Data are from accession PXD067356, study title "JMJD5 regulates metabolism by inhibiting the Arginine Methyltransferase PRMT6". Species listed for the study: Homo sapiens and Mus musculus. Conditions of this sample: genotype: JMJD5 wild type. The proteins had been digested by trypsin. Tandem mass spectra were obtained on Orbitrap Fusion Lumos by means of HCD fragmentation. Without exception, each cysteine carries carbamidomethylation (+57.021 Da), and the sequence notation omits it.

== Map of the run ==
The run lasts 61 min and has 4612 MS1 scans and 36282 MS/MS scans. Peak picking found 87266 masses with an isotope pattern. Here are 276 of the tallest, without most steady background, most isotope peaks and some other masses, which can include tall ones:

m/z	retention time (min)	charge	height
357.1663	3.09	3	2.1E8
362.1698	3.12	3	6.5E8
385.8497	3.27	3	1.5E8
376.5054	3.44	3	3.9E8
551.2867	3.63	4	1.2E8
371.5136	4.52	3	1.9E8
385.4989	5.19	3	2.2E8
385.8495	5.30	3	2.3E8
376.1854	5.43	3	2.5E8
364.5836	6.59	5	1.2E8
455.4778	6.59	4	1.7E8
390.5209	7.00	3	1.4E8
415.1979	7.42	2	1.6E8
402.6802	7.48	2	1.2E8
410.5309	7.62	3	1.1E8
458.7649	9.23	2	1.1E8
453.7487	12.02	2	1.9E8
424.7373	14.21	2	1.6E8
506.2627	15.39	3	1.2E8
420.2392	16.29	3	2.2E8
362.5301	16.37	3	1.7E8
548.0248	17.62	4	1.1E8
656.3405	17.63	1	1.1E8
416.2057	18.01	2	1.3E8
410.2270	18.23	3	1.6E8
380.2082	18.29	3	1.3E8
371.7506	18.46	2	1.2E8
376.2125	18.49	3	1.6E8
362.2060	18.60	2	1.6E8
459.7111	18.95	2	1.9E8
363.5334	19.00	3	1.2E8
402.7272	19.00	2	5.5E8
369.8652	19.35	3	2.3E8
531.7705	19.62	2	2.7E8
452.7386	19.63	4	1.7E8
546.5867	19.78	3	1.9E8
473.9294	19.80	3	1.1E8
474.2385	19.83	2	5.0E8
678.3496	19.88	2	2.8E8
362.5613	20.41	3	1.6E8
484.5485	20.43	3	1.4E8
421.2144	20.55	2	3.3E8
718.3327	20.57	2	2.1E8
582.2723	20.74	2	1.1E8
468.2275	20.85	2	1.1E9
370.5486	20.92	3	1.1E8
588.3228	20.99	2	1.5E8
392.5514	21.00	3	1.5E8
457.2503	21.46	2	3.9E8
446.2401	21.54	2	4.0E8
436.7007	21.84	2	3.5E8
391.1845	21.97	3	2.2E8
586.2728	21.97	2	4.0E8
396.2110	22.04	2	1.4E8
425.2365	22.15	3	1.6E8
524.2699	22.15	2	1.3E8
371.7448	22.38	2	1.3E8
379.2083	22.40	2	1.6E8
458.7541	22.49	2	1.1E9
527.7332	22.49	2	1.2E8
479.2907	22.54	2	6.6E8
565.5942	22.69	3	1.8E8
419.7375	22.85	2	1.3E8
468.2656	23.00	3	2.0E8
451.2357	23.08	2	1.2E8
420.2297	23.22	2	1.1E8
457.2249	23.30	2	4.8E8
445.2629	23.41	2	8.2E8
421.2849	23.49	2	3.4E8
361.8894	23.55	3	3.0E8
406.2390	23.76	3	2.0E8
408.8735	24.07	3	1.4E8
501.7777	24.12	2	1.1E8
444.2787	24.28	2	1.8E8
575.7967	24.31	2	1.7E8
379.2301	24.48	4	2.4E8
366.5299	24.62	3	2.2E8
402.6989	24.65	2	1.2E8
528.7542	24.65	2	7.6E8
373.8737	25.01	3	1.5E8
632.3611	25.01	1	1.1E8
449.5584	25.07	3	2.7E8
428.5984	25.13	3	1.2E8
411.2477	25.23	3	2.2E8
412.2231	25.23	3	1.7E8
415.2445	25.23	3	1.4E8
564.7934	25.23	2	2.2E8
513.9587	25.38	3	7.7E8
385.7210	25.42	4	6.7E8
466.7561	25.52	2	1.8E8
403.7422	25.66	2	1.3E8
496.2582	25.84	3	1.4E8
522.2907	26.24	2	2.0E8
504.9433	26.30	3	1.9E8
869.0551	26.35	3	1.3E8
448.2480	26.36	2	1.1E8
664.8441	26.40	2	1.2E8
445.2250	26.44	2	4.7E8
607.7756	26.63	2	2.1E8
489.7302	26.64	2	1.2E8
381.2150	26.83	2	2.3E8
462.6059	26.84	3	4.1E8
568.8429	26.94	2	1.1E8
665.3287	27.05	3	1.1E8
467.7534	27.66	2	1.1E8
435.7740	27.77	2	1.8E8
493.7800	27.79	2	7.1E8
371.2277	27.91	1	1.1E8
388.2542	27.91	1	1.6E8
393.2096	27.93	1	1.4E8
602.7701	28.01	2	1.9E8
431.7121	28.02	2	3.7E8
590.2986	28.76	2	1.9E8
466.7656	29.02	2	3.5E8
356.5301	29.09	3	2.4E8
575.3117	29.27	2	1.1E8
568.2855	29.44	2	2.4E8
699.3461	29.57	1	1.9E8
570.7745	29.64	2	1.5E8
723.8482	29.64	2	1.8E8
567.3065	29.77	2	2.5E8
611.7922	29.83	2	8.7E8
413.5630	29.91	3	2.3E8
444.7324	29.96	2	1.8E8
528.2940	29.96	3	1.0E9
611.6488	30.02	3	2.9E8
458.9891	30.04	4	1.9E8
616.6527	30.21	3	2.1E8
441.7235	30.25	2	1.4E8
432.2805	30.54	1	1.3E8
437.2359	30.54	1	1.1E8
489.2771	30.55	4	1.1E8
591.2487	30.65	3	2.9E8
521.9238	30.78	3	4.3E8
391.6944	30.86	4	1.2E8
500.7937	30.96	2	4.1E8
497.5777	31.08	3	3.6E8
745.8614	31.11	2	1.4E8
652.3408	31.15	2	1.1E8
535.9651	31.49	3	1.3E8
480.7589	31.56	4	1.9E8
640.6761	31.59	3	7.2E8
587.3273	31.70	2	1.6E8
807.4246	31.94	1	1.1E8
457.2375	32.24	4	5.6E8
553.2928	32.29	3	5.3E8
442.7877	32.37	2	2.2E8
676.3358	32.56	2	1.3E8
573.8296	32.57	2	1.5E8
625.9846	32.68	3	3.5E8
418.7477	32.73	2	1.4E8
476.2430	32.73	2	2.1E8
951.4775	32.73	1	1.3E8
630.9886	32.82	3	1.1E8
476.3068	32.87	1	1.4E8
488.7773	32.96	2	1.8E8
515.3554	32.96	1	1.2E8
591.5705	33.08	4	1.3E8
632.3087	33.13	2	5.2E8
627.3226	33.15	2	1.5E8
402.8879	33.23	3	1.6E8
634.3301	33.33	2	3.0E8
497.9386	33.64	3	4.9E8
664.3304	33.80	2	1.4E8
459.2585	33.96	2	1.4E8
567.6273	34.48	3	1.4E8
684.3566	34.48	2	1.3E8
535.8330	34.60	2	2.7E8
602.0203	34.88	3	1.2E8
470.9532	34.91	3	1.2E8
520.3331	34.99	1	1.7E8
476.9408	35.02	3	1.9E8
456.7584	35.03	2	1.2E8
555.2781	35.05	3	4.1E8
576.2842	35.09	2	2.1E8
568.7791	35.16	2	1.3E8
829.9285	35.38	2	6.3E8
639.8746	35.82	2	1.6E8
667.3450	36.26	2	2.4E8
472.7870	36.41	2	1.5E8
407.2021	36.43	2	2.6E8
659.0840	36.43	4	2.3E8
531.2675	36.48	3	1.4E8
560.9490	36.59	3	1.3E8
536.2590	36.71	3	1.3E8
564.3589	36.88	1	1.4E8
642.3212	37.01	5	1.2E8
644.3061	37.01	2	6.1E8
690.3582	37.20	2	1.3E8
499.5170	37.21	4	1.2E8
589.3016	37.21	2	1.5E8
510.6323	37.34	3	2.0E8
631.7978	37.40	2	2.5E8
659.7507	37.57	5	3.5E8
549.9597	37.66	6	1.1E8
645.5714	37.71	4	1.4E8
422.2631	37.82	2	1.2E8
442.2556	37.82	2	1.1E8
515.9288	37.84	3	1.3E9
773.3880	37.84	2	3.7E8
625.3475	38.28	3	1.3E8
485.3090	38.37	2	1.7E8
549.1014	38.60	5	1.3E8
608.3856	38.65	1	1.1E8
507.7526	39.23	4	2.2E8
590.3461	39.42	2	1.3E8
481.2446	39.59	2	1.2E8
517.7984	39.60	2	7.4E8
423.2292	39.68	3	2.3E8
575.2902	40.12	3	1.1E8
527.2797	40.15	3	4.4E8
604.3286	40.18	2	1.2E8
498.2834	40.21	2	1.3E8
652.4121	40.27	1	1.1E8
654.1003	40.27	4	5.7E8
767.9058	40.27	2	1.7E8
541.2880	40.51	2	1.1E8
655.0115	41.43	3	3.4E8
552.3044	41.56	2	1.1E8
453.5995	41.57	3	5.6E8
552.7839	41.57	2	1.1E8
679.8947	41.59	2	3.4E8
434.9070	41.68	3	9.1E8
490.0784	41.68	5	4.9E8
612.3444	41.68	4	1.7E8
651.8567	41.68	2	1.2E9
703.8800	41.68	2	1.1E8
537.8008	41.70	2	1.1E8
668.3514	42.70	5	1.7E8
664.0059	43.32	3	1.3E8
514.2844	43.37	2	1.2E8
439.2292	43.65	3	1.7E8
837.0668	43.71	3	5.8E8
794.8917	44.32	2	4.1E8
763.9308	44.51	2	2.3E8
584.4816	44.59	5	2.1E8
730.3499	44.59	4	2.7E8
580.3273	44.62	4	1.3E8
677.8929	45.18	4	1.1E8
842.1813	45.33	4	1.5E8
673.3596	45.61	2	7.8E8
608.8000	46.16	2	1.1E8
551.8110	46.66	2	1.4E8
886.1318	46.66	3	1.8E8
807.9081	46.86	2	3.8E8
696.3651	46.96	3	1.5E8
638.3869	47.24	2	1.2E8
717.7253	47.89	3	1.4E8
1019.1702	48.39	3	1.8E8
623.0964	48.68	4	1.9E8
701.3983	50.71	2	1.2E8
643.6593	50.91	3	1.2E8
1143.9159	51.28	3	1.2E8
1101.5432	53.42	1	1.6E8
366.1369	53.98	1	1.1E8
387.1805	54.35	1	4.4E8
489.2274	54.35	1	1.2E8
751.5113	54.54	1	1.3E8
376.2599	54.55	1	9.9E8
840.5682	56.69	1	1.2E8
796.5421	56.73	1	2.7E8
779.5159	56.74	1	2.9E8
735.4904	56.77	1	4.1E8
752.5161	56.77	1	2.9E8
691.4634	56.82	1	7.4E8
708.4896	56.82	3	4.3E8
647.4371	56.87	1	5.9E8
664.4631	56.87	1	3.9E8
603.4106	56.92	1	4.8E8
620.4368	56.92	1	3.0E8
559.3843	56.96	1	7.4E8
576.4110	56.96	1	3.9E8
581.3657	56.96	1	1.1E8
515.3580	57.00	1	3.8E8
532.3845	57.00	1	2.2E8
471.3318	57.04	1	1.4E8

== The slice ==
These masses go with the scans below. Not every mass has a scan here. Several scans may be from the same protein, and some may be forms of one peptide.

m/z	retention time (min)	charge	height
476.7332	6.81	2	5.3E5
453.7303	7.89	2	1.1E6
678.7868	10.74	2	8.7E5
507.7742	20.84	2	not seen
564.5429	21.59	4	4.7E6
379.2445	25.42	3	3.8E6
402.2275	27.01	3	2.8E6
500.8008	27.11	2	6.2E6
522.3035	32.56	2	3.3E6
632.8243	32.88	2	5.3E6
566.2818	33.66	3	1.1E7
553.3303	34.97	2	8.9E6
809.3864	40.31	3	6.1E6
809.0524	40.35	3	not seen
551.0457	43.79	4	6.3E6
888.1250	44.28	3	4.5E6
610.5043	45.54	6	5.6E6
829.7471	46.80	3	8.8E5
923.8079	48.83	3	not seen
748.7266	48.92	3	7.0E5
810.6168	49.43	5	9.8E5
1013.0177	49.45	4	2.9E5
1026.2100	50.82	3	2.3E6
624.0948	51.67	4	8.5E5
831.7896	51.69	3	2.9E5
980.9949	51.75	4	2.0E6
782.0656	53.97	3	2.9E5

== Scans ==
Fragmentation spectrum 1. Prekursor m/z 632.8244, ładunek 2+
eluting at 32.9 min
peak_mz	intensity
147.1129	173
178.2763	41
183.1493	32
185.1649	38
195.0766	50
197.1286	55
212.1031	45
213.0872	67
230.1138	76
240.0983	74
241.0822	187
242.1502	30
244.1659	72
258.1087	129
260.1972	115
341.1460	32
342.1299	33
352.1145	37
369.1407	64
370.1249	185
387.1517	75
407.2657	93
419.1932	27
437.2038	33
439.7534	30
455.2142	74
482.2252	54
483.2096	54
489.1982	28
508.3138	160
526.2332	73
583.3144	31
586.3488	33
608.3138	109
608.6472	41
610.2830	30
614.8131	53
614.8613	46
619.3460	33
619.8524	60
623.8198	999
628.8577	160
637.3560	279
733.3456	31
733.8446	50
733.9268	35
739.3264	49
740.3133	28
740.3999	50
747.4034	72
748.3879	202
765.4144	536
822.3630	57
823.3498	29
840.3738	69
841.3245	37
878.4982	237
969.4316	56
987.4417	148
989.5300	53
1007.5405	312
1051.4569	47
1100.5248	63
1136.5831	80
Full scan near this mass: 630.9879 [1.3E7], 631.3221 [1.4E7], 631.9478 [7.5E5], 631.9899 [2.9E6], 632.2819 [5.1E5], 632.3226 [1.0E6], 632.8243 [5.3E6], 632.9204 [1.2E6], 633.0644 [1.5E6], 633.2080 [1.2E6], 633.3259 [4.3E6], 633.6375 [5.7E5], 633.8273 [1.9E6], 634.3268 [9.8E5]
Sequence: QEEIQETFIK (firm, 99%)
From: DmX-like protein 1 (DMXL1, Q9Y485)
Labelled peaks:
147.1129,y_1
260.1972,y_2
407.2657,y_3
508.3138,y_4
637.3560,y_5
765.4144,y_6
878.4982,y_7
439.7534,y_7(2+)
1007.5405,y_8
1136.5831,y_9
258.1087,b_2
387.1517,b_3
619.3460,y_5-18
747.4034,y_6-18
748.3879,y_6-17
989.5300,y_8-18
240.0983,b_2-18
241.0822,b_2-17
369.1407,b_3-18
370.1249,b_3-17
482.2252,b_4-18
483.2096,b_4-17
610.2830,b_5-18
739.3264,b_6-18
740.3133,b_6-17
840.3738,b_7-18
987.4417,b_8-18
1100.5248,b_9-18
230.1138,a_2
623.8198,parent-18(2+)
242.1502,int. IQ

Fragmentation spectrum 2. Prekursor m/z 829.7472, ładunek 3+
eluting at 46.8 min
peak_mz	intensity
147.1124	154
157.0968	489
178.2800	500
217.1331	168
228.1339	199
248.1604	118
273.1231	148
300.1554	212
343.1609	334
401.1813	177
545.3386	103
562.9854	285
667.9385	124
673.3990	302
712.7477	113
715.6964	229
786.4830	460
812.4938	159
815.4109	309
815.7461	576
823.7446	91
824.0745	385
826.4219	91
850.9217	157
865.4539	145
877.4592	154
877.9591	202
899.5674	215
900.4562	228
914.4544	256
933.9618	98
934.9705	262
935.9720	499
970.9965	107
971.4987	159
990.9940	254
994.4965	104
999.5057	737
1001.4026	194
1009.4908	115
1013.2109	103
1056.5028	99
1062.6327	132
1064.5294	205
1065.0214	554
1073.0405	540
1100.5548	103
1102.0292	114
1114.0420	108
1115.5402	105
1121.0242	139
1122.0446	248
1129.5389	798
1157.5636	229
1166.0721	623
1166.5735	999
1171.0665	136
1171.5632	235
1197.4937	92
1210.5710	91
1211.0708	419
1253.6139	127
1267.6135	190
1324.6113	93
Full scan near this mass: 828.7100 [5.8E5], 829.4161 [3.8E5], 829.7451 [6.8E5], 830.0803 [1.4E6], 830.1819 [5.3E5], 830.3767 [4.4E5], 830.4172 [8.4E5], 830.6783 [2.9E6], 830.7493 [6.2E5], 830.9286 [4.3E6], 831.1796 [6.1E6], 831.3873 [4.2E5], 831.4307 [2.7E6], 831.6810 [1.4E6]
Sequence: [+43.0058]-LADFGLARLYNSEESRPYTNK (good, 85%)
From: Cyclin-dependent kinase 12 (CDK12, Q9NYV4)
Labelled peaks:
147.1124,y_1
865.4539,y_7
994.4965,y_8
1210.5710,y_10
1324.6113,y_11
914.4544,y_15(2+)
970.9965,y_16(2+)
999.5057,y_17(2+)
1073.0405,y_18(2+)
715.6964,y_18(3+)
1166.0721,y_20(2+)
157.0968,b_1
228.1339,b_2
343.1609,b_3
1114.0420,b_19(2+)
1171.0665,b_20(2+)
990.9940,y_17-17(2+)
1064.5294,y_18-17(2+)
1122.0446,y_19-17(2+)
1157.5636,y_20-17(2+)
823.7446,parent-18(3+)
824.0745,parent-17(3+)
971.4987,y_16(2+) M+1
1166.5735,y_20(2+) M+1
1171.5632,b_20(2+) M+1

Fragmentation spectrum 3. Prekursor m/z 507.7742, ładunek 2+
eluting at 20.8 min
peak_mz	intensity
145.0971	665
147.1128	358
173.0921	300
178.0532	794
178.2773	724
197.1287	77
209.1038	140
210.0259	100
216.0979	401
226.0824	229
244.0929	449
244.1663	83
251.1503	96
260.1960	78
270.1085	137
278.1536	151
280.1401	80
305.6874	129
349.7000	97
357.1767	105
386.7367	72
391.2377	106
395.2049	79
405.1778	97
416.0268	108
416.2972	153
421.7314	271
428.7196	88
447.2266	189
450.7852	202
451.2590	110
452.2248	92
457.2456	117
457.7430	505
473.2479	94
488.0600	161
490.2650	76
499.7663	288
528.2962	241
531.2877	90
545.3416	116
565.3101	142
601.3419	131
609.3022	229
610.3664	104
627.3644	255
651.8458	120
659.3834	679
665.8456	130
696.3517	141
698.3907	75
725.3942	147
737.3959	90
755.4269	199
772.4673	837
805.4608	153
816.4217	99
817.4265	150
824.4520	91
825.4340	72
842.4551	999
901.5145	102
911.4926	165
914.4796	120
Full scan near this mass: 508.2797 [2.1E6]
Sequence: TASQVHLMK (firm, 99%)
From: DmX-like protein 1 (DMXL1, Q9Y485)
Labelled peaks:
147.1128,y_1
278.1536,y_2
391.2377,y_3
528.2962,y_4
627.3644,y_5
755.4269,y_6
842.4551,y_7
421.7314,y_7(2+)
457.2456,y_8(2+)
173.0921,b_2
737.3959,b_7
824.4520,y_7-18
825.4340,y_7-17
145.0971,a_2
452.2248,int. SQVH

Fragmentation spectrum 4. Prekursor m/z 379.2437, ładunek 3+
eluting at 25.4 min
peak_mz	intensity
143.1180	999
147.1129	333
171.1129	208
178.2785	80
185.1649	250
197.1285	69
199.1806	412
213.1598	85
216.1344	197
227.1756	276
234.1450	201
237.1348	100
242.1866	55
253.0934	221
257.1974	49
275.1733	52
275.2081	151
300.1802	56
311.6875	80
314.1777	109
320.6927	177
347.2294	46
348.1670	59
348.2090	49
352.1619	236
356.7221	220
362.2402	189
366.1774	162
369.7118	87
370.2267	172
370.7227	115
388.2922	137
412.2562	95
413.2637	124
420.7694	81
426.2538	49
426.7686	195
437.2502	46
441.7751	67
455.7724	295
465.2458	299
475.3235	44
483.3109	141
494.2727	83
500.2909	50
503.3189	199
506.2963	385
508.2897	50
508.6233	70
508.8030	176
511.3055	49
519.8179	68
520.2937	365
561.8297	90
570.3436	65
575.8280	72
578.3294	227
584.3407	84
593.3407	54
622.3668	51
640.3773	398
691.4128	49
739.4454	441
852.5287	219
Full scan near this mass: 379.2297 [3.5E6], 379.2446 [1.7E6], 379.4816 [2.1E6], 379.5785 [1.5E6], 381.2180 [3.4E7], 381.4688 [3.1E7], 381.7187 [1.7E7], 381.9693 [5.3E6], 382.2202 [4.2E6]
Sequence: AVILVHDIKK (firm, 99%)
From: Activating signal cointegrator 1 complex subunit 3 (ASCC3, Q8N3C0)
Labelled peaks:
147.1129,y_1
275.2081,y_2
388.2922,y_3
503.3189,y_4
640.3773,y_5
320.6927,y_5(2+)
739.4454,y_6
370.2267,y_6(2+)
852.5287,y_7
426.7686,y_7(2+)
483.3109,y_8(2+)
171.1129,b_2
257.1974,y_2-18
622.3668,y_5-18
311.6875,y_5-18(2+)
143.1180,a_2
352.1619,int. VHD
366.1774,int. HDI
465.2458,int. LVHD
494.2727,int. HDIK

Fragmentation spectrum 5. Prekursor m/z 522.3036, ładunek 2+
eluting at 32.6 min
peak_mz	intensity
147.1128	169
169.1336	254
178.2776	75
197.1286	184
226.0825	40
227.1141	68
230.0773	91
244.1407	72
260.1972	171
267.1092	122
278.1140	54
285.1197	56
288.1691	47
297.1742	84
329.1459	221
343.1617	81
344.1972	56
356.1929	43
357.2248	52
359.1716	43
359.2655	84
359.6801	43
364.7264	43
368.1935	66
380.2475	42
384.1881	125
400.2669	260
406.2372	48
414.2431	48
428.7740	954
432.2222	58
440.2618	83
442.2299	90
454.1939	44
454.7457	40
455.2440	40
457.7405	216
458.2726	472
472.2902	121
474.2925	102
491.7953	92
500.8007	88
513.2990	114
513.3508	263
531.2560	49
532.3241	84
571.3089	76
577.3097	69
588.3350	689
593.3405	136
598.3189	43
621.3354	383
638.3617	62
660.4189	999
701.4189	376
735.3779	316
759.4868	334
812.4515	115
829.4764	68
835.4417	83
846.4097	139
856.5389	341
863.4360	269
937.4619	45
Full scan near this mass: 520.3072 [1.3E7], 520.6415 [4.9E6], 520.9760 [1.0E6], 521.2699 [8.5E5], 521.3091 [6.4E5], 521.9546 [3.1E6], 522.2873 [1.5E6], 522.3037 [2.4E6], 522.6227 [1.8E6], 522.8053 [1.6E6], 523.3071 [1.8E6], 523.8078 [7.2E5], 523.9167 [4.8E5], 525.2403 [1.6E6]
Sequence: [+43.0058]-GSPVFLPRK (good, 85%)
From: Cyclin-dependent kinase 12 (CDK12, Q9NYV4)
Labelled peaks:
147.1128,y_1
400.2669,y_3
513.3508,y_4
660.4189,y_5
759.4868,y_6
380.2475,y_6(2+)
856.5389,y_7
428.7740,y_7(2+)
472.2902,y_8(2+)
285.1197,b_3
384.1881,b_4
531.2560,b_5
267.1092,b_3-18
356.1929,a_4
513.2990,parent-18(2+)
344.1972,int. PVF

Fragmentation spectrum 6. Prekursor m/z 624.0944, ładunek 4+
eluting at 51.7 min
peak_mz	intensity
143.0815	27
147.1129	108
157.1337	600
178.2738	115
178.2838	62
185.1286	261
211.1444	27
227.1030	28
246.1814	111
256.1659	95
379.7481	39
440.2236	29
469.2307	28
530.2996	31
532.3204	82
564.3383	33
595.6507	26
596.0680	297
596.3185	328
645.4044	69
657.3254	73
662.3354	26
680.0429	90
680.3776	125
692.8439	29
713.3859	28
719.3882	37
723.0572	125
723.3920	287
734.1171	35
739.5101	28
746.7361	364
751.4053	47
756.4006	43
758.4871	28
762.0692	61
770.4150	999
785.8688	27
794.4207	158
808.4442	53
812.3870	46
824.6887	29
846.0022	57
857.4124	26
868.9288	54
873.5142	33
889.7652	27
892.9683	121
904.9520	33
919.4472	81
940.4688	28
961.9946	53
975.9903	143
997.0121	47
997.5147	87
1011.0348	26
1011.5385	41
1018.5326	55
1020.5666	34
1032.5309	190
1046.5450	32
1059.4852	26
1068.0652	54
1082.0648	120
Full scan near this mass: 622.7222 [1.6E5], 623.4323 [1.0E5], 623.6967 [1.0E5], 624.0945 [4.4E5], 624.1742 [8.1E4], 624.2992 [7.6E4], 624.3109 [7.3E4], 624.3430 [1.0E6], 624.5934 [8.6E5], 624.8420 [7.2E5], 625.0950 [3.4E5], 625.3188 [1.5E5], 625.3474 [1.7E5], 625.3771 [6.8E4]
Sequence: ALAAEMTDYFSRRLEPLGIIVK (good, 90%)
From: Activating signal cointegrator 1 complex subunit 3 (ASCC3, Q8N3C0)
Labelled peaks:
147.1129,y_1
246.1814,y_2
739.5101,y_7
846.0022,y_14(2+)
564.3383,y_14(3+)
680.0429,y_17(3+)
723.0572,y_18(3+)
746.7361,y_19(3+)
770.4150,y_20(3+)
185.1286,b_2
256.1659,b_3
868.9288,b_15-18(2+)
157.1337,a_2
143.0815,int. AA
227.1030,int. EP
680.3776,y_17(3+) M+1
723.3920,y_18(3+) M+1
Looks chimeric with: IPEELKPWLVDDWDLITRQK/4 at m/z 624.34, with b_2 211.1444, b_4 469.2307, y_4 532.3204, y_5 645.4044, y_6 758.4871, y_7 873.5142

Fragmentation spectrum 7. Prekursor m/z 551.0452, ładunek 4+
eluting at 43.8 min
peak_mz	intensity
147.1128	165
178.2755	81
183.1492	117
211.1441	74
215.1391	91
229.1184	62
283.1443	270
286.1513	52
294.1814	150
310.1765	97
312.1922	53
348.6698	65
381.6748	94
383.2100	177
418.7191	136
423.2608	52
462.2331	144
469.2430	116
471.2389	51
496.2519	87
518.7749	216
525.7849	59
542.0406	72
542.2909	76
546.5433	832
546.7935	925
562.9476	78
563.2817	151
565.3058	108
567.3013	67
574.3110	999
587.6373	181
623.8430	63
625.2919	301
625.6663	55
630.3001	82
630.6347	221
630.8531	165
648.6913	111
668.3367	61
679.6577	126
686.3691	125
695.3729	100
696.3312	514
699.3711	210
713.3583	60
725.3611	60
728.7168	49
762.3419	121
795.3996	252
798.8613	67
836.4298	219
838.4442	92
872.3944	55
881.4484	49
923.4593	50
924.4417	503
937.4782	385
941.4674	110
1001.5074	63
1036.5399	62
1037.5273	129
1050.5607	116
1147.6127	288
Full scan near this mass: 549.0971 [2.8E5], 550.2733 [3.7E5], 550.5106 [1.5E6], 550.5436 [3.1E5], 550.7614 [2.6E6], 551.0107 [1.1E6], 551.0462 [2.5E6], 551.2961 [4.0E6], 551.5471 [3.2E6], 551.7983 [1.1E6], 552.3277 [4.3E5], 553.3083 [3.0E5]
Sequence: QEVREAVELPLTHFELYK (firm, 99%)
From: 26S proteasome regulatory subunit 6B (PSMC4, P43686)
Labelled peaks:
147.1128,y_1
310.1765,y_2
423.2608,y_3
699.3711,y_5
836.4298,y_6
418.7191,y_6(2+)
937.4782,y_7
469.2430,y_7(2+)
1050.5607,y_8
525.7849,y_8(2+)
1147.6127,y_9
574.3110,y_9(2+)
383.2100,y_9(3+)
630.8531,y_10(2+)
695.3729,y_11(2+)
648.6913,y_16(3+)
713.3583,b_6
941.4674,b_8
471.2389,b_8(2+)
565.3058,y_9-18(2+)
686.3691,y_11-18(2+)
496.2519,b_4-17
625.2919,b_5-17
696.3312,b_6-17
348.6698,b_6-17(2+)
795.3996,b_7-17
923.4593,b_8-18
924.4417,b_8-17
462.2331,b_8-18(2+)
1036.5399,b_9-18
1037.5273,b_9-17
518.7749,b_9-18(2+)
567.3013,b_10-18(2+)
623.8430,b_11-18(2+)
881.4484,b_15-17(2+)
546.5433,parent-18(4+)
546.7935,parent-17(4+)
183.1492,int. LP-28
211.1441,int. LP
215.1391,int. LT
229.1184,int. EV
286.1513,int. RE
294.1814,int. PLT-18
312.1922,int. PLT
725.3611,int. PLTHFE

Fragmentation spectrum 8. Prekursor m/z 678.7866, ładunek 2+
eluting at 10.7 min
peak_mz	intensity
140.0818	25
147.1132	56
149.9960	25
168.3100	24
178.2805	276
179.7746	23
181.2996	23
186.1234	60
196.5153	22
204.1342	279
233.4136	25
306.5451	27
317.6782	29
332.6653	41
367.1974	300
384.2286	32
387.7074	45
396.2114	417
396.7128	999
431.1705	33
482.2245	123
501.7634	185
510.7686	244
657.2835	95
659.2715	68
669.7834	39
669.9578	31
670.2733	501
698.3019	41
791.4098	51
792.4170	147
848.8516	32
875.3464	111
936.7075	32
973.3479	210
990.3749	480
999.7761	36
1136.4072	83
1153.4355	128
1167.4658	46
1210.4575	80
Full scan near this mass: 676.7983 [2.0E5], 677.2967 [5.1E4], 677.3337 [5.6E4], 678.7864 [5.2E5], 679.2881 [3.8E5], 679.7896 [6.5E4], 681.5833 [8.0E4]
Sequence: [+43.0058]-RSNEETDDYGK (tentative, 50%)
From: Cyclin-dependent kinase 12 (CDK12, Q9NYV4), if the peptide is right
Labelled peaks:
147.1132,y_1
204.1342,y_2
367.1974,y_3
482.2245,y_4
698.3019,y_6
659.2715,b_5
875.3464,b_7
990.3749,b_8
1153.4355,b_9
1210.4575,b_10
186.1234,y_2-18
973.3479,b_8-17
1136.4072,b_9-17
669.7834,parent-18(2+)
670.2733,parent-17(2+)

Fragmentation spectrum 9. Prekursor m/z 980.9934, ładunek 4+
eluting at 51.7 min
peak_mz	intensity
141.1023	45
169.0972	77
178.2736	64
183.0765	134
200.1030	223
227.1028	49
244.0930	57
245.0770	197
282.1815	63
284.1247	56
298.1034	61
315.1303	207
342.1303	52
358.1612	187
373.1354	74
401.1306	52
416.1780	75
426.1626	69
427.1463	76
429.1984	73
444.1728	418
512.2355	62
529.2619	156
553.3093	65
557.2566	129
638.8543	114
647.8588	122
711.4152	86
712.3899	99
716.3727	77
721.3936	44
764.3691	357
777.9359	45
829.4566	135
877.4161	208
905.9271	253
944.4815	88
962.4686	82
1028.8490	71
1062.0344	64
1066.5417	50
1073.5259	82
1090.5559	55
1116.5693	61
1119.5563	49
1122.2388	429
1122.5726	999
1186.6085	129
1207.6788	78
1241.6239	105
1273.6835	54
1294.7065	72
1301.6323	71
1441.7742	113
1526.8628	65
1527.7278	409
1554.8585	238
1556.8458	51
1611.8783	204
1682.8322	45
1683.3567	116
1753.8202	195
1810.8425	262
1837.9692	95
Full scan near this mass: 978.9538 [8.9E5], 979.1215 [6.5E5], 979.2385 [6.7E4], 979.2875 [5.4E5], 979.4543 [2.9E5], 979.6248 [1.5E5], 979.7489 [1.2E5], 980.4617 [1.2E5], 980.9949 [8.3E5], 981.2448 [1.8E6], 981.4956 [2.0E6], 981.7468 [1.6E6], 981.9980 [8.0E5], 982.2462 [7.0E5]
Sequence: AQDEIPALSVSRPQTGLSFLGPEPEDLEDLYSRYK (good, 90%)
From: 26S proteasome regulatory subunit 6B (PSMC4, P43686)
Labelled peaks:
553.3093,y_4
716.3727,y_5
829.4566,y_6
944.4815,y_7
1073.5259,y_8
1186.6085,y_9
1301.6323,y_10
1527.7278,y_12
764.3691,y_12(2+)
1753.8202,y_14
877.4161,y_14(2+)
1810.8425,y_15
905.9271,y_15(2+)
962.4686,y_16(2+)
1122.2388,y_30(3+)
200.1030,b_2
315.1303,b_3
444.1728,b_4
557.2566,b_5
183.0765,b_2-17
298.1034,b_3-17
426.1626,b_4-18
427.1463,b_4-17
416.1780,a_4
529.2619,a_5
141.1023,int. PA-28
169.0972,int. PA
227.1028,int. PE
244.0930,int. QD
245.0770,int. DE
282.1815,int. IPA
284.1247,int. GPE
342.1303,int. PED
358.1612,int. DEI
373.1354,int. QDE
1122.5726,y_30(3+) M+1

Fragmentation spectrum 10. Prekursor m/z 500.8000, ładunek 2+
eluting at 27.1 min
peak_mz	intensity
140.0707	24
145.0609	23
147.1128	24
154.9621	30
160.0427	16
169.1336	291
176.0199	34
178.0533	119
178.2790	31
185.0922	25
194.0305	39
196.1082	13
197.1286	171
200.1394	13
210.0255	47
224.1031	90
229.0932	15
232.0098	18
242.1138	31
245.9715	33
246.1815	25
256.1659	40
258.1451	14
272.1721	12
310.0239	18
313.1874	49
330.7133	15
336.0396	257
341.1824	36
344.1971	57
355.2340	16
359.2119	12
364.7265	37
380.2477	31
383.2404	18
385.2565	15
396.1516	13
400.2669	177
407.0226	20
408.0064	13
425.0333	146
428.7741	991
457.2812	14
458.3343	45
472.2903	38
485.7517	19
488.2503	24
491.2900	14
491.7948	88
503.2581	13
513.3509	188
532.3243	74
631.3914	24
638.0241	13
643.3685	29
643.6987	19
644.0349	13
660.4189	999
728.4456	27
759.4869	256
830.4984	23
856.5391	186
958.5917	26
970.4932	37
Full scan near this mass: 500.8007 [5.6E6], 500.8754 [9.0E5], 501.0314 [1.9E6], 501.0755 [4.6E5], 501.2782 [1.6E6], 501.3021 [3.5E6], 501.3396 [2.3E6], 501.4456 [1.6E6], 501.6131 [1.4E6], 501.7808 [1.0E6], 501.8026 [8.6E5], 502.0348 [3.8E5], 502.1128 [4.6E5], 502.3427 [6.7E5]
Relative to scan 5, the neutral mass is about 43.01 Da lighter. Recurring here: that scan's y_3, y_4, y_5, y_6, y_6(2+), y_7, y_7(2+) and y_8(2+). Shifted by that mass: scan 5's b_3 to 242.1138, b_4 to 341.1824, b_5 to 488.2503.
Sequence: GSPVFLPRK (firm, 99%)
From: Cyclin-dependent kinase 12 (CDK12, Q9NYV4)
Labelled peaks:
147.1128,y_1
400.2669,y_3
513.3509,y_4
660.4189,y_5
330.7133,y_5(2+)
759.4869,y_6
380.2477,y_6(2+)
856.5391,y_7
428.7741,y_7(2+)
472.2903,y_8(2+)
145.0609,b_2
242.1138,b_3
341.1824,b_4
488.2503,b_5
383.2404,y_3-17
224.1031,b_3-18
313.1874,a_4
491.7948,parent-18(2+)
169.1336,int. PV-28
185.0922,int. SP
197.1286,int. PV
344.1971,int. PVF
457.2812,int. PVFL

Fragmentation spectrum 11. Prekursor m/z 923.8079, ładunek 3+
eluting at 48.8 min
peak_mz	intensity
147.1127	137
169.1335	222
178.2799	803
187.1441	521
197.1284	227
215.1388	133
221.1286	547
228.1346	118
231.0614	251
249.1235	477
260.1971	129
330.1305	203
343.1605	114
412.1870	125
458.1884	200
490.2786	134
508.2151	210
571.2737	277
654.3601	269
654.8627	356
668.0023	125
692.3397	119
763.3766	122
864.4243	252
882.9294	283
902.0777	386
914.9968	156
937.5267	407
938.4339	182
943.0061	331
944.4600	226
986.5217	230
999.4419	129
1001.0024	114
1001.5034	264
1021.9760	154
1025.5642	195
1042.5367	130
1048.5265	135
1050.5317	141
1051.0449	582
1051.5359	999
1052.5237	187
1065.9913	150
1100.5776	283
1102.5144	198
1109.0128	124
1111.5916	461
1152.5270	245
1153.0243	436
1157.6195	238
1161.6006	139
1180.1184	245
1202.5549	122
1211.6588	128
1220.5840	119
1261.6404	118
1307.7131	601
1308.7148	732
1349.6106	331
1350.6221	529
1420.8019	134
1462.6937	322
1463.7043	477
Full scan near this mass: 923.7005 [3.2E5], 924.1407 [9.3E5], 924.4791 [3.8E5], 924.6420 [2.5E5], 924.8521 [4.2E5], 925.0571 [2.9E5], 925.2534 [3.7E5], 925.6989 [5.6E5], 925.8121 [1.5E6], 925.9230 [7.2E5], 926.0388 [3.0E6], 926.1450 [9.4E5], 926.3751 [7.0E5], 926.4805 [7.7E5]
Sequence: TFYPFAGHDLAELPVSSPLCHAVLK (good, 90%)
From: DmX-like protein 1 (DMXL1, Q9Y485)
Labelled peaks:
147.1127,y_1
260.1971,y_2
937.5267,y_8
1111.5916,y_10
1307.7131,y_12
654.3601,y_12(2+)
1420.8019,y_13
249.1235,b_2
412.1870,b_3
1220.5840,b_11
1349.6106,b_12
1462.6937,b_13
1202.5549,b_11-18
864.4243,b_16-18(2+)
221.1286,a_2
654.8627,y_12(2+) M+1
1308.7148,y_12 M+1
1350.6221,b_12 M+1
1463.7043,b_13 M+1

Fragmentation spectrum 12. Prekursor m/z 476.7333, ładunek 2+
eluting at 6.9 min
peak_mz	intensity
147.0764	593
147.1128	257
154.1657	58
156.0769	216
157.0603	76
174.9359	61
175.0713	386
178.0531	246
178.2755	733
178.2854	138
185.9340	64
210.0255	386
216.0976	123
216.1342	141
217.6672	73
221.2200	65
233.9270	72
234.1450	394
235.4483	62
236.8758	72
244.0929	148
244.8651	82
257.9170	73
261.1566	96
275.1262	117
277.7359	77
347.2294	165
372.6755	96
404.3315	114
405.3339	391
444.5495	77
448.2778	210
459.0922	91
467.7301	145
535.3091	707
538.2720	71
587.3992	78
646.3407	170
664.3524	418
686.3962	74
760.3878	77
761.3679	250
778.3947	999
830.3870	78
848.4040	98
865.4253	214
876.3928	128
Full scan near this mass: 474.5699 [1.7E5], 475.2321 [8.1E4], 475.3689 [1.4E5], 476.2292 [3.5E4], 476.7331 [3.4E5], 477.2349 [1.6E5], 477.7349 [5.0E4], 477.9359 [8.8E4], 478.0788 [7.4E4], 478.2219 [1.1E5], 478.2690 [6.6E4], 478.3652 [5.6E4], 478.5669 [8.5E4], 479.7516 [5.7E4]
Sequence: SSNESTLSK (firm, 99%)
From: DmX-like protein 1 (DMXL1, Q9Y485)
Labelled peaks:
147.1128,y_1
234.1450,y_2
347.2294,y_3
448.2778,y_4
535.3091,y_5
664.3524,y_6
778.3947,y_7
865.4253,y_8
175.0713,b_2
216.1342,y_2-18
646.3407,y_6-18
760.3878,y_7-18
761.3679,y_7-17
848.4040,y_8-17
157.0603,b_2-18
147.0764,a_2
467.7301,parent-18(2+)
216.0976,int. NE-28
244.0929,int. NE

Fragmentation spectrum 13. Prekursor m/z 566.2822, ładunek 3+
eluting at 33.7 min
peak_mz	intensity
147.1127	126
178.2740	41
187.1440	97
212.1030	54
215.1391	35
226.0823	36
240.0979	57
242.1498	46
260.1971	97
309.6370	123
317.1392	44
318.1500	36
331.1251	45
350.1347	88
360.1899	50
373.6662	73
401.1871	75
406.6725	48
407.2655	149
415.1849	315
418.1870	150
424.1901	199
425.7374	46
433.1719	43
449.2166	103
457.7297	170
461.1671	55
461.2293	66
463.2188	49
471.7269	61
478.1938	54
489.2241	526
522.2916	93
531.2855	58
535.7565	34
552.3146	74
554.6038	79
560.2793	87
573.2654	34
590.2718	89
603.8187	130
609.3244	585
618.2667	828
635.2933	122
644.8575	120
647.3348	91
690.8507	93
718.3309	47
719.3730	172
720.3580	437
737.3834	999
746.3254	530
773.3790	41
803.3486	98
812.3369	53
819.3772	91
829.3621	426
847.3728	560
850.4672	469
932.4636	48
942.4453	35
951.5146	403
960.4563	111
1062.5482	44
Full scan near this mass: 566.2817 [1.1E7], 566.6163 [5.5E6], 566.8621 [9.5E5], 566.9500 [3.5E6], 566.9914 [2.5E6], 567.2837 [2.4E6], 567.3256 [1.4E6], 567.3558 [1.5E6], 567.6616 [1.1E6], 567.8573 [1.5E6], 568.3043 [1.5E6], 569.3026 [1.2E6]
Sequence: RCTAEQTLQSDFLK (firm, 99%)
From: Cyclin-dependent kinase 12 (CDK12, Q9NYV4)
Labelled peaks:
147.1127,y_1
260.1971,y_2
407.2655,y_3
522.2916,y_4
609.3244,y_5
737.3834,y_6
850.4672,y_7
425.7374,y_7(2+)
951.5146,y_8
690.8507,y_12(2+)
317.1392,b_2
418.1870,b_3
489.2241,b_4
618.2667,b_5
309.6370,b_5(2+)
746.3254,b_6
373.6662,b_6(2+)
847.3728,b_7
424.1901,b_7(2+)
960.4563,b_8
719.3730,y_6-18
720.3580,y_6-17
360.1899,y_6-18(2+)
1062.5482,y_9-17
531.2855,y_9-18(2+)
829.3621,b_7-18
415.1849,b_7-18(2+)
942.4453,b_8-18
471.7269,b_8-18(2+)
535.7565,b_9-18(2+)
461.2293,a_4
590.2718,a_5
718.3309,a_6
819.3772,a_7
932.4636,a_8
560.2793,parent-18(3+)
187.1440,int. TL-28
215.1391,int. TL
242.1498,int. LQ
331.1251,int. QSD
350.1347,int. SDF
463.2188,int. SDFL
478.1938,int. QSDF

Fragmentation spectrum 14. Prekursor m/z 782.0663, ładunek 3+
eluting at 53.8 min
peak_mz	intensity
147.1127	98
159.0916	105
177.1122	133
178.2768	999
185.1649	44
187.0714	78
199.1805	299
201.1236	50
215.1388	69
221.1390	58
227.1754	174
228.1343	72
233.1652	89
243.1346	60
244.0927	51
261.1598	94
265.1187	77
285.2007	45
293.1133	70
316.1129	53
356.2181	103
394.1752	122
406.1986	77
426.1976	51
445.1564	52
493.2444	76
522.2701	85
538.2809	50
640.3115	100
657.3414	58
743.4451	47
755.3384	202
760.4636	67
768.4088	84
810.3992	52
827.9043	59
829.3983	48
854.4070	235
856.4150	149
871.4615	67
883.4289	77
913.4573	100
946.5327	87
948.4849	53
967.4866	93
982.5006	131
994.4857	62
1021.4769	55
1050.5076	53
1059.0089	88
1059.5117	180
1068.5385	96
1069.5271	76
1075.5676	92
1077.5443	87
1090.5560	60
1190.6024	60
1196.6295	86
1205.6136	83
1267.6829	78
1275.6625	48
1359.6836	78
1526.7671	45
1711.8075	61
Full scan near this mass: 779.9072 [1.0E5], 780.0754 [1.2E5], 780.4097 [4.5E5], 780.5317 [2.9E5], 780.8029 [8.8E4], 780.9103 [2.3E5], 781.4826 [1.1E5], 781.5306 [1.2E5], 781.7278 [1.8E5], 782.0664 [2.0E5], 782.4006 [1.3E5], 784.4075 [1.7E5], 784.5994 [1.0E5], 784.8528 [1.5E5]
Sequence: no peptide assigned

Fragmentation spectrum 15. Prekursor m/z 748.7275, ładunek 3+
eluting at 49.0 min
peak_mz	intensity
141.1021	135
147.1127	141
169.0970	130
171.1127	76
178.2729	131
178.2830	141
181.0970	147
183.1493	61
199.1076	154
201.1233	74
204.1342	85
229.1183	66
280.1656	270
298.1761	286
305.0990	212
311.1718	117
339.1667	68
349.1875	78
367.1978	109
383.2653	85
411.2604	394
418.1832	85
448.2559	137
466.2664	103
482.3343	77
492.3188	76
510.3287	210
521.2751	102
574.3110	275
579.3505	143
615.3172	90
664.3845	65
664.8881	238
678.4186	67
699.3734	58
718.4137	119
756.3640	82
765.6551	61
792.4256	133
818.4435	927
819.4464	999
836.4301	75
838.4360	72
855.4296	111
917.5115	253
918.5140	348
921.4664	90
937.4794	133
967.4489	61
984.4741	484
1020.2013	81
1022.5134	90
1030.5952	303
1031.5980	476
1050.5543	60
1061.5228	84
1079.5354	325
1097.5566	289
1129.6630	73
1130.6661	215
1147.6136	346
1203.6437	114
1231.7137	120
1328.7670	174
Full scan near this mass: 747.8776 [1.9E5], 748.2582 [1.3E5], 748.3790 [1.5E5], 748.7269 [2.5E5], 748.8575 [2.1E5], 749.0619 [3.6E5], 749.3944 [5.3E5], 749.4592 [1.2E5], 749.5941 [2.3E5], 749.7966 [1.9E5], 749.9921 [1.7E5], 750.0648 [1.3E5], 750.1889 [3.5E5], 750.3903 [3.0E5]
Sequence: [+43.0058]-QEVREAVELPLTHFELYK (speculative, 35%)
From: 26S proteasome regulatory subunit 6B (PSMC4, P43686), if the peptide is right
Labelled peaks:
147.1127,y_1
699.3734,y_5
836.4301,y_6
937.4794,y_7
1050.5543,y_8
1147.6136,y_9
574.3110,y_9(2+)
756.3640,b_6
855.4296,b_7
984.4741,b_8
1097.5566,b_9
967.4489,b_8-17

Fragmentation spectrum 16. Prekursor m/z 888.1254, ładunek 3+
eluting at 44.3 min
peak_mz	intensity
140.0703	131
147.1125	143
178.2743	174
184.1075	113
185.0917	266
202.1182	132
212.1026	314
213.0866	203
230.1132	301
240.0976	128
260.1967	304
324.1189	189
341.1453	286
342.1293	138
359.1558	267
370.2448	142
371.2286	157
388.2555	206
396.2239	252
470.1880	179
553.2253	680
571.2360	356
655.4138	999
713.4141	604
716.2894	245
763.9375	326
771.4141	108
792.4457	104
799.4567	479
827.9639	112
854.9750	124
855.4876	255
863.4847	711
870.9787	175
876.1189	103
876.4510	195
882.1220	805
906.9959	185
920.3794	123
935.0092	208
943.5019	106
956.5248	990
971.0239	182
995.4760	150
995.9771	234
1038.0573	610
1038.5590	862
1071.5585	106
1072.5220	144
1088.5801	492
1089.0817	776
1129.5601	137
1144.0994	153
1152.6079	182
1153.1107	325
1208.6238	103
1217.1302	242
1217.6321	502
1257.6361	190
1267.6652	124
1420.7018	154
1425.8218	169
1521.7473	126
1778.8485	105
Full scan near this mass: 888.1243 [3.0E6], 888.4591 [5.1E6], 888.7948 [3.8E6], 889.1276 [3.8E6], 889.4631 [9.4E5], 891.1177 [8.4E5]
Sequence: QTEQTYWQATPFRAVAEPGIQLK (firm, 99%)
From: Thrombospondin-4 (THBS4, P35443)
Labelled peaks:
147.1125,y_1
260.1967,y_2
388.2555,y_3
655.4138,y_6
855.4876,y_8
1425.8218,y_13
713.4141,y_13(2+)
763.9375,y_14(2+)
799.4567,y_15(2+)
863.4847,y_16(2+)
956.5248,y_17(2+)
1038.0573,y_18(2+)
1088.5801,y_19(2+)
1152.6079,y_20(2+)
1217.1302,y_21(2+)
1267.6652,y_22(2+)
230.1132,b_2
359.1558,b_3
370.2448,y_3-18
371.2286,y_3-17
854.9750,y_16-17(2+)
1144.0994,y_20-17(2+)
1208.6238,y_21-17(2+)
212.1026,b_2-18
213.0866,b_2-17
341.1453,b_3-18
342.1293,b_3-17
470.1880,b_4-17
571.2360,b_5-17
920.3794,b_7-17
995.4760,b_17-18(2+)
1072.5220,b_19-18(2+)
202.1182,a_2
882.1220,parent-18(3+)
396.2239,int. PGIQ
995.9771,b_17-18(2+) M+1
1038.5590,y_18(2+) M+1
1089.0817,y_19(2+) M+1
1153.1107,y_20(2+) M+1
1217.6321,y_21(2+) M+1

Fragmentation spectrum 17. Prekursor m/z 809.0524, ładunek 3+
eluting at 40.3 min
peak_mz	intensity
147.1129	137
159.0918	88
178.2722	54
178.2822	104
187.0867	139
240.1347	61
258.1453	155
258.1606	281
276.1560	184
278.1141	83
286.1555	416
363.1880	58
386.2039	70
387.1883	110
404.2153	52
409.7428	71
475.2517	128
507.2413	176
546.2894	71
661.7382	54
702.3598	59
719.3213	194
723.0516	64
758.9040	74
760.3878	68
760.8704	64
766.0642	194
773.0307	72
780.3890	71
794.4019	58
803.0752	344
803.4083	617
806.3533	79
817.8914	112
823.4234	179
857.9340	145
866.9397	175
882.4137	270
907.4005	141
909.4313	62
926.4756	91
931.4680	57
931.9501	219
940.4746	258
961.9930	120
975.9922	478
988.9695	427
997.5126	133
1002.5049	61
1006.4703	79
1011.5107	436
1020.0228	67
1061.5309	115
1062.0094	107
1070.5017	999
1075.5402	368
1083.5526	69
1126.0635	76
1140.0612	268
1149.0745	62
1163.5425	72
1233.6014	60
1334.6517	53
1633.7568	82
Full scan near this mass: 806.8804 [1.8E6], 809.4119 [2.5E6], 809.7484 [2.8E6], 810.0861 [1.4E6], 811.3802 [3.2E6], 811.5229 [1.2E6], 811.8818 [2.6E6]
Sequence: VWYNVENWRTAVTSPDGSSEK (firm, 99%)
From: DmX-like protein 1 (DMXL1, Q9Y485)
Labelled peaks:
147.1129,y_1
276.1560,y_2
363.1880,y_3
507.2413,y_5
719.3213,y_7
806.3533,y_8
907.4005,y_9
1006.4703,y_10
1334.6517,y_13
760.8704,y_14(2+)
817.8914,y_15(2+)
882.4137,y_16(2+)
931.9501,y_17(2+)
988.9695,y_18(2+)
1070.5017,y_19(2+)
1163.5425,y_20(2+)
286.1555,b_2
258.1453,y_2-18
258.1606,a_2
278.1141,int. YN
159.0918,imm W

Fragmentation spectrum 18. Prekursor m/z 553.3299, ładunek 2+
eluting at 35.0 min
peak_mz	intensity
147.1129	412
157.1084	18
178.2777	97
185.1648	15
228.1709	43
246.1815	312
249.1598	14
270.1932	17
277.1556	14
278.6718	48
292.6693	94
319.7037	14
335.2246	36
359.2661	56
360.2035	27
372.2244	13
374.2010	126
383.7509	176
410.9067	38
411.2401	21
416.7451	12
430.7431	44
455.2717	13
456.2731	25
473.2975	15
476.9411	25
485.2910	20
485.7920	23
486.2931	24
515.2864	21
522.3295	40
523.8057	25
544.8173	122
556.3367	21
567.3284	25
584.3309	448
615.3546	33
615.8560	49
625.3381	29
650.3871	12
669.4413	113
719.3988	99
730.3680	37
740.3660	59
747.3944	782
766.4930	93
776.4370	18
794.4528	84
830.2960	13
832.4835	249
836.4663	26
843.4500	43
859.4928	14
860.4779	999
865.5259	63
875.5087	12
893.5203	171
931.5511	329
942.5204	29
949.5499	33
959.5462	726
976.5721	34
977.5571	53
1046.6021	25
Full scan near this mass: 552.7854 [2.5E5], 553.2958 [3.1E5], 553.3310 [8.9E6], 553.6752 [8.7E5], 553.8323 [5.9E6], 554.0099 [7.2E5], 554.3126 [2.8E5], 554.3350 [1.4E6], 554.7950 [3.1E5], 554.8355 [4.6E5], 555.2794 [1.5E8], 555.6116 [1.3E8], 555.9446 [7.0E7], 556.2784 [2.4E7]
Sequence: RLWQYLVK (firm, 99%)
From: DmX-like protein 1 (DMXL1, Q9Y485)
Labelled peaks:
147.1129,y_1
246.1815,y_2
359.2661,y_3
522.3295,y_4
650.3871,y_5
836.4663,y_6
949.5499,y_7
270.1932,b_2
456.2731,b_3
584.3309,b_4
292.6693,b_4(2+)
747.3944,b_5
374.2010,b_5(2+)
860.4779,b_6
430.7431,b_6(2+)
959.5462,b_7
228.1709,y_2-18
730.3680,b_5-17
843.4500,b_6-17
942.5204,b_7-17
556.3367,a_4
719.3988,a_5
832.4835,a_6
931.5511,a_7
544.8173,parent-17(2+)
249.1598,int. YL-28
277.1556,int. YL

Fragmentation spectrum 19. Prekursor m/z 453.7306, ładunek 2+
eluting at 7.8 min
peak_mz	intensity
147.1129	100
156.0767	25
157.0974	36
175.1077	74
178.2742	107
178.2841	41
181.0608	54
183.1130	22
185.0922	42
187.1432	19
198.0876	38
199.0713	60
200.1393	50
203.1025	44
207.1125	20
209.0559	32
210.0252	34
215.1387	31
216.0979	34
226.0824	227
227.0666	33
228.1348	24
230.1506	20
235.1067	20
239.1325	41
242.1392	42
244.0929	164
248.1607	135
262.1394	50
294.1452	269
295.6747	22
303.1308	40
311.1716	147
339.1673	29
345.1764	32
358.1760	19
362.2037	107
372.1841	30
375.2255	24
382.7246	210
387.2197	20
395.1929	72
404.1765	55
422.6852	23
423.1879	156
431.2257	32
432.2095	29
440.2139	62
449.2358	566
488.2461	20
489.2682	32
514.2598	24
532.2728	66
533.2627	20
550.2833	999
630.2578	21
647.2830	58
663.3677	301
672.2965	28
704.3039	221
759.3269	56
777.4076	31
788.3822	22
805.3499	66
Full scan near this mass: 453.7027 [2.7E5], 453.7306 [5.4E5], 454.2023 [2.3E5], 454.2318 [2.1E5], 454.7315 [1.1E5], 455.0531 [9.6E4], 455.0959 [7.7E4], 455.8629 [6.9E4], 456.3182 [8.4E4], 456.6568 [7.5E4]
Sequence: ENITSNTK (firm, 99%)
From: DmX-like protein 1 (DMXL1, Q9Y485)
Labelled peaks:
147.1129,y_1
248.1607,y_2
362.2037,y_3
449.2358,y_4
550.2833,y_5
663.3677,y_6
777.4076,y_7
244.0929,b_2
230.1506,y_2-18
345.1764,y_3-17
431.2257,y_4-18
432.2095,y_4-17
532.2728,y_5-18
226.0824,b_2-18
227.0666,b_2-17
339.1673,b_3-18
440.2139,b_4-18
216.0979,a_2
187.1432,int. IT-28
200.1393,int. NI-28
215.1387,int. IT
228.1348,int. NI
303.1308,int. TSN
404.1765,int. TSNT

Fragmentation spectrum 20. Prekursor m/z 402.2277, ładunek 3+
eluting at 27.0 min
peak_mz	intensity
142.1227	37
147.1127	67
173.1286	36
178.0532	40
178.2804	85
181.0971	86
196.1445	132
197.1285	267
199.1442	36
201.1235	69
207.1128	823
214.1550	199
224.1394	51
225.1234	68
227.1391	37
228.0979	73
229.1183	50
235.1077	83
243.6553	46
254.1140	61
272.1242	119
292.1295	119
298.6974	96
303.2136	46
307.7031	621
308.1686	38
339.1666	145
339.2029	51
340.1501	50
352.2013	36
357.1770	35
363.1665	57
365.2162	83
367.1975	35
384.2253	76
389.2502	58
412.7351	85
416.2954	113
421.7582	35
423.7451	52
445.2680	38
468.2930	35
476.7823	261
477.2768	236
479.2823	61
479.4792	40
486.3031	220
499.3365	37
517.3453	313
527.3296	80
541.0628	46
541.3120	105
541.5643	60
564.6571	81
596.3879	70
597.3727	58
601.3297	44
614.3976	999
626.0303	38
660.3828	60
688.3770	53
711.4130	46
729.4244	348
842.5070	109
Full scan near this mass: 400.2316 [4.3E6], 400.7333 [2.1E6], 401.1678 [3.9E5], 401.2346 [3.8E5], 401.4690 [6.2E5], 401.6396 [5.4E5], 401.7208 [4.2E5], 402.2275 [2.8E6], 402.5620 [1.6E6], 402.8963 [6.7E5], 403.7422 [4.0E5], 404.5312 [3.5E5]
Sequence: AYQIDPTLRK (firm, 99%)
From: Activating signal cointegrator 1 complex subunit 3 (ASCC3, Q8N3C0)
Labelled peaks:
147.1127,y_1
303.2136,y_2
416.2954,y_3
517.3453,y_4
614.3976,y_5
307.7031,y_5(2+)
729.4244,y_6
365.2162,y_6(2+)
842.5070,y_7
421.7582,y_7(2+)
235.1077,b_2
363.1665,b_3
499.3365,y_4-18
596.3879,y_5-18
597.3727,y_5-17
298.6974,y_5-18(2+)
711.4130,y_6-18
476.7823,y_8-18(2+)
477.2768,y_8-17(2+)
207.1128,a_2
201.1235,int. ID-28
229.1183,int. ID
292.1295,int. YQ
357.1770,int. QID
468.2930,int. PTLR

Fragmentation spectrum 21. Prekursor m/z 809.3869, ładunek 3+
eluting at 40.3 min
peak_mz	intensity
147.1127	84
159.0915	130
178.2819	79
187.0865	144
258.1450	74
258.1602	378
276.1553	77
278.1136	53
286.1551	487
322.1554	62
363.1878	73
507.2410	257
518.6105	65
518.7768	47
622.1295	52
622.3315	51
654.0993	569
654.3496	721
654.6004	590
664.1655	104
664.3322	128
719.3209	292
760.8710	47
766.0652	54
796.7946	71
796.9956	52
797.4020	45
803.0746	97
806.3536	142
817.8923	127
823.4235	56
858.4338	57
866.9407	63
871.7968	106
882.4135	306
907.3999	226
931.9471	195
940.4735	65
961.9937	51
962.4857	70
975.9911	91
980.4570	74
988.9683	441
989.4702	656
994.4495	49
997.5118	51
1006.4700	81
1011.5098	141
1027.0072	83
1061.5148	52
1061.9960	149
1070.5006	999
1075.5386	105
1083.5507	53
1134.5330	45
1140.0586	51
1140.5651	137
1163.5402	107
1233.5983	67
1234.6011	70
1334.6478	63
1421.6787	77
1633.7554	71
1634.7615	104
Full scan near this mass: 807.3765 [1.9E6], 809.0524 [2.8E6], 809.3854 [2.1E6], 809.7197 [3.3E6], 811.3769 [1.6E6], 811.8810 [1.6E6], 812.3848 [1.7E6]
Sequence: VWYNVENWRTAVTSPDGSSEK with an M+1 precursor (firm, 99%)
From: DmX-like protein 1 (DMXL1, Q9Y485)
Labelled peaks:
147.1127,y_1
276.1553,y_2
363.1878,y_3
507.2410,y_5
719.3209,y_7
806.3536,y_8
907.3999,y_9
1006.4700,y_10
1334.6478,y_13
760.8710,y_14(2+)
817.8923,y_15(2+)
882.4135,y_16(2+)
931.9471,y_17(2+)
988.9683,y_18(2+)
1070.5006,y_19(2+)
1163.5402,y_20(2+)
286.1551,b_2
258.1450,y_2-18
980.4570,y_18-17(2+)
1061.9960,y_19-17(2+)
258.1602,a_2
278.1136,int. YN
159.0915,imm W
989.4702,y_18(2+) M+1

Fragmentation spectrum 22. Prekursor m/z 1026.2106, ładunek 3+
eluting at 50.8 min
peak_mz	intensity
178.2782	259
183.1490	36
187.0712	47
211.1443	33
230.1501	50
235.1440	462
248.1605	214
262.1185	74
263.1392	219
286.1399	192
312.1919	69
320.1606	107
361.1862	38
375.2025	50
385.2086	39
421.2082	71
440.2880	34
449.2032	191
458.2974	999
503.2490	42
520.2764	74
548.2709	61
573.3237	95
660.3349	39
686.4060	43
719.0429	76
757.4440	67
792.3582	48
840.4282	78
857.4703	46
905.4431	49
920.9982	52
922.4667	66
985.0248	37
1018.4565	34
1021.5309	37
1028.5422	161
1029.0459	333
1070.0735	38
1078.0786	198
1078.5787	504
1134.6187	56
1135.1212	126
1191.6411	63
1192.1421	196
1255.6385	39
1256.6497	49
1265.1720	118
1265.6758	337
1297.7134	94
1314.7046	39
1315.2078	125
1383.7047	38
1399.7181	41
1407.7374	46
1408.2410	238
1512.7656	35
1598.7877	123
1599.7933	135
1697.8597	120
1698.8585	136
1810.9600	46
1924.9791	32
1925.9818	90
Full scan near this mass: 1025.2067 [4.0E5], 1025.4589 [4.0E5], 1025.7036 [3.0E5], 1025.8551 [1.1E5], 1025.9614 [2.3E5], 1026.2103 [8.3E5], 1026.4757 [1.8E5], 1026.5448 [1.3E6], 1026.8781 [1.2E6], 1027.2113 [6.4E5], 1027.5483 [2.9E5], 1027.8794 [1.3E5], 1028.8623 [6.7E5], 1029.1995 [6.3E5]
Sequence: YVGEVFNIVSQQSTARPGCIIALDPITK (firm, 99%)
From: DmX-like protein 1 (DMXL1, Q9Y485)
Labelled peaks:
248.1605,y_2
458.2974,y_4
573.3237,y_5
686.4060,y_6
757.4440,y_7
1297.7134,y_12
920.9982,y_17(2+)
985.0248,y_18(2+)
1028.5422,y_19(2+)
1078.0786,y_20(2+)
1134.6187,y_21(2+)
1191.6411,y_22(2+)
1265.1720,y_23(2+)
1314.7046,y_24(2+)
1407.7374,y_26(2+)
263.1392,b_2
320.1606,b_3
449.2032,b_4
548.2709,b_5
922.4667,b_8
1021.5309,b_9
230.1501,y_2-18
440.2880,y_4-18
1256.6497,y_23-17(2+)
792.3582,b_7-17
905.4431,b_8-17
235.1440,a_2
421.2082,a_4
520.2764,a_5
183.1490,int. PI-28
187.0712,int. GE
211.1443,int. PI
262.1185,int. FN
286.1399,int. VGE
312.1919,int. PIT
361.1862,int. VFN
375.2025,int. FNI
385.2086,int. VGEV
1029.0459,y_19(2+) M+1
1078.5787,y_20(2+) M+1
1135.1212,y_21(2+) M+1
1265.6758,y_23(2+) M+1

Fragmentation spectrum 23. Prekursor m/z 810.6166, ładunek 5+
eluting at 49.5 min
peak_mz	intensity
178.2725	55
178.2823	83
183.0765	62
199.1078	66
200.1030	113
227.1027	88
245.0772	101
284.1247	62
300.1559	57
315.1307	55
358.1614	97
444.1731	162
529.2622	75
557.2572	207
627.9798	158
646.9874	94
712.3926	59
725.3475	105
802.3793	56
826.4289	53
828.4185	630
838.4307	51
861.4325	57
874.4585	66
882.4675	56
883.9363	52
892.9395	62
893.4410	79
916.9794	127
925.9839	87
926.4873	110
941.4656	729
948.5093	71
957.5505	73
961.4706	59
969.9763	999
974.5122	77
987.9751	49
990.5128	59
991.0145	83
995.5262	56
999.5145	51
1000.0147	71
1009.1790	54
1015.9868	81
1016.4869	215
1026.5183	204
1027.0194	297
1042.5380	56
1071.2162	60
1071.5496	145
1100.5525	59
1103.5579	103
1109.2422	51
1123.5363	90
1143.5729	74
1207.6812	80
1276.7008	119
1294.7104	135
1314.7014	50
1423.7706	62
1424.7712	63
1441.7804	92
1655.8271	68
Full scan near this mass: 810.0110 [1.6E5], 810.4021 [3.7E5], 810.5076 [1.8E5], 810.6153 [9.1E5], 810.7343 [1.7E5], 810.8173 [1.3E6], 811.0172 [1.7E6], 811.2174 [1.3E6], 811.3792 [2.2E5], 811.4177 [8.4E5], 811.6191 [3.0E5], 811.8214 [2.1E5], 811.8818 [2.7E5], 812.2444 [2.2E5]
Relative to scan 9, the neutral mass is about 128.10 Da heavier. The peaks in common include scan 9's b_2, b_3, b_4 and b_5. Shifted by that mass, divided by the ion's charge: that scan's y_6 to 957.5505 (y_7 here), y_9 to 1314.7014 (y_10 here), y_12 to 1655.8271 (y_13 here), y_12(2+) to 828.4185 (y_13(2+) here), y_14(2+) to 941.4656 (y_15(2+) here).
Sequence: AQDEIPALSVSRPQTGLSFLGPEPEDLEDLYSRYKK (good, 90%)
From: 26S proteasome regulatory subunit 6B (PSMC4, P43686)
Labelled peaks:
957.5505,y_7
1314.7014,y_10
1655.8271,y_13
828.4185,y_13(2+)
892.9395,y_14(2+)
941.4656,y_15(2+)
627.9798,y_15(3+)
969.9763,y_16(2+)
646.9874,y_16(3+)
1026.5183,y_17(2+)
1143.5729,y_19(2+)
1009.1790,y_26(3+)
1071.2162,y_28(3+)
200.1030,b_2
315.1307,b_3
444.1731,b_4
557.2572,b_5
725.3475,b_7
838.4307,b_8
882.4675,b_17(2+)
925.9839,b_18(2+)
999.5145,b_19(2+)
883.9363,y_14-18(2+)
961.4706,y_16-17(2+)
183.0765,b_2-17
916.9794,b_18-18(2+)
990.5128,b_19-18(2+)
991.0145,b_19-17(2+)
529.2622,a_5
199.1078,int. PE-28
227.1027,int. PE
245.0772,int. DE
284.1247,int. GPE
358.1614,int. DEI
893.4410,y_14(2+) M+1
926.4873,b_18(2+) M+1
1000.0147,b_19(2+) M+1
1027.0194,y_17(2+) M+1
1071.5496,y_28(3+) M+1

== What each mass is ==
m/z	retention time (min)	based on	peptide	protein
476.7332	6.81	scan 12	SSNESTLSK	DMXL1
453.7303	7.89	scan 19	ENITSNTK	DMXL1
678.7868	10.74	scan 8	[+43.0058]-RSNEETDDYGK (only a guess)	CDK12, if the peptide is right
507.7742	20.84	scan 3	TASQVHLMK	DMXL1
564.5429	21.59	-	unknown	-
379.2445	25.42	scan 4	AVILVHDIKK	ASCC3
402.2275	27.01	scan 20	AYQIDPTLRK	ASCC3
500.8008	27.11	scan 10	GSPVFLPRK	CDK12
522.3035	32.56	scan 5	[+43.0058]-GSPVFLPRK	CDK12
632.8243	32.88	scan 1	QEEIQETFIK	DMXL1
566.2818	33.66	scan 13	RCTAEQTLQSDFLK	CDK12
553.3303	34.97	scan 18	RLWQYLVK	DMXL1
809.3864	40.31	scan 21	VWYNVENWRTAVTSPDGSSEK with an M+1 precursor	DMXL1
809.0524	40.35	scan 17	VWYNVENWRTAVTSPDGSSEK	DMXL1
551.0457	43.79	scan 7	QEVREAVELPLTHFELYK	PSMC4
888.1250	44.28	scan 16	QTEQTYWQATPFRAVAEPGIQLK	THBS4
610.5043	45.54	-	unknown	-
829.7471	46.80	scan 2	[+43.0058]-LADFGLARLYNSEESRPYTNK	CDK12
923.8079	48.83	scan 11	TFYPFAGHDLAELPVSSPLCHAVLK	DMXL1
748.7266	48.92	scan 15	[+43.0058]-QEVREAVELPLTHFELYK (only a guess)	PSMC4, if the peptide is right
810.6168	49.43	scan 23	AQDEIPALSVSRPQTGLSFLGPEPEDLEDLYSRYKK	PSMC4
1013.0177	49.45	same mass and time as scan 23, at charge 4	AQDEIPALSVSRPQTGLSFLGPEPEDLEDLYSRYKK	PSMC4
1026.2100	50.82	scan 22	YVGEVFNIVSQQSTARPGCIIALDPITK	DMXL1
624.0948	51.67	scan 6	ALAAEMTDYFSRRLEPLGIIVK	ASCC3
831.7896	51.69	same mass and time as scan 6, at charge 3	ALAAEMTDYFSRRLEPLGIIVK	ASCC3
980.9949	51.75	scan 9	AQDEIPALSVSRPQTGLSFLGPEPEDLEDLYSRYK	PSMC4
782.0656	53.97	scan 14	unknown	-

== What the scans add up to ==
- Scans 1, 3, 11, 12, 17, 18, 19, 21 and 22: 8 peptides of DmX-like protein 1 (DMXL1, Q9Y485). These scans cover residues 167-175, 195-215, 794-821, 1130-1137, 1426-1434, 2504-2528 and 2593-2610 of its 3027 residues.
- Scans 2, 5, 10 and 13: 3 peptides of Cyclin-dependent kinase 12 (CDK12, Q9NYV4). These scans cover residues 422-430, 875-895 and 1008-1021 of its 1490 residues. Scan 8 may belong here too.
- Scans 4, 6 and 20: 3 peptides of Activating signal cointegrator 1 complex subunit 3 (ASCC3, Q8N3C0). These scans cover residues 541-562, 939-948 and 1701-1710 of its 2202 residues.
- Scans 7, 9 and 23: 3 peptides of 26S proteasome regulatory subunit 6B (PSMC4, P43686). These scans cover residues 11-46 and 175-192 of its 418 residues. Scan 15 may belong here too.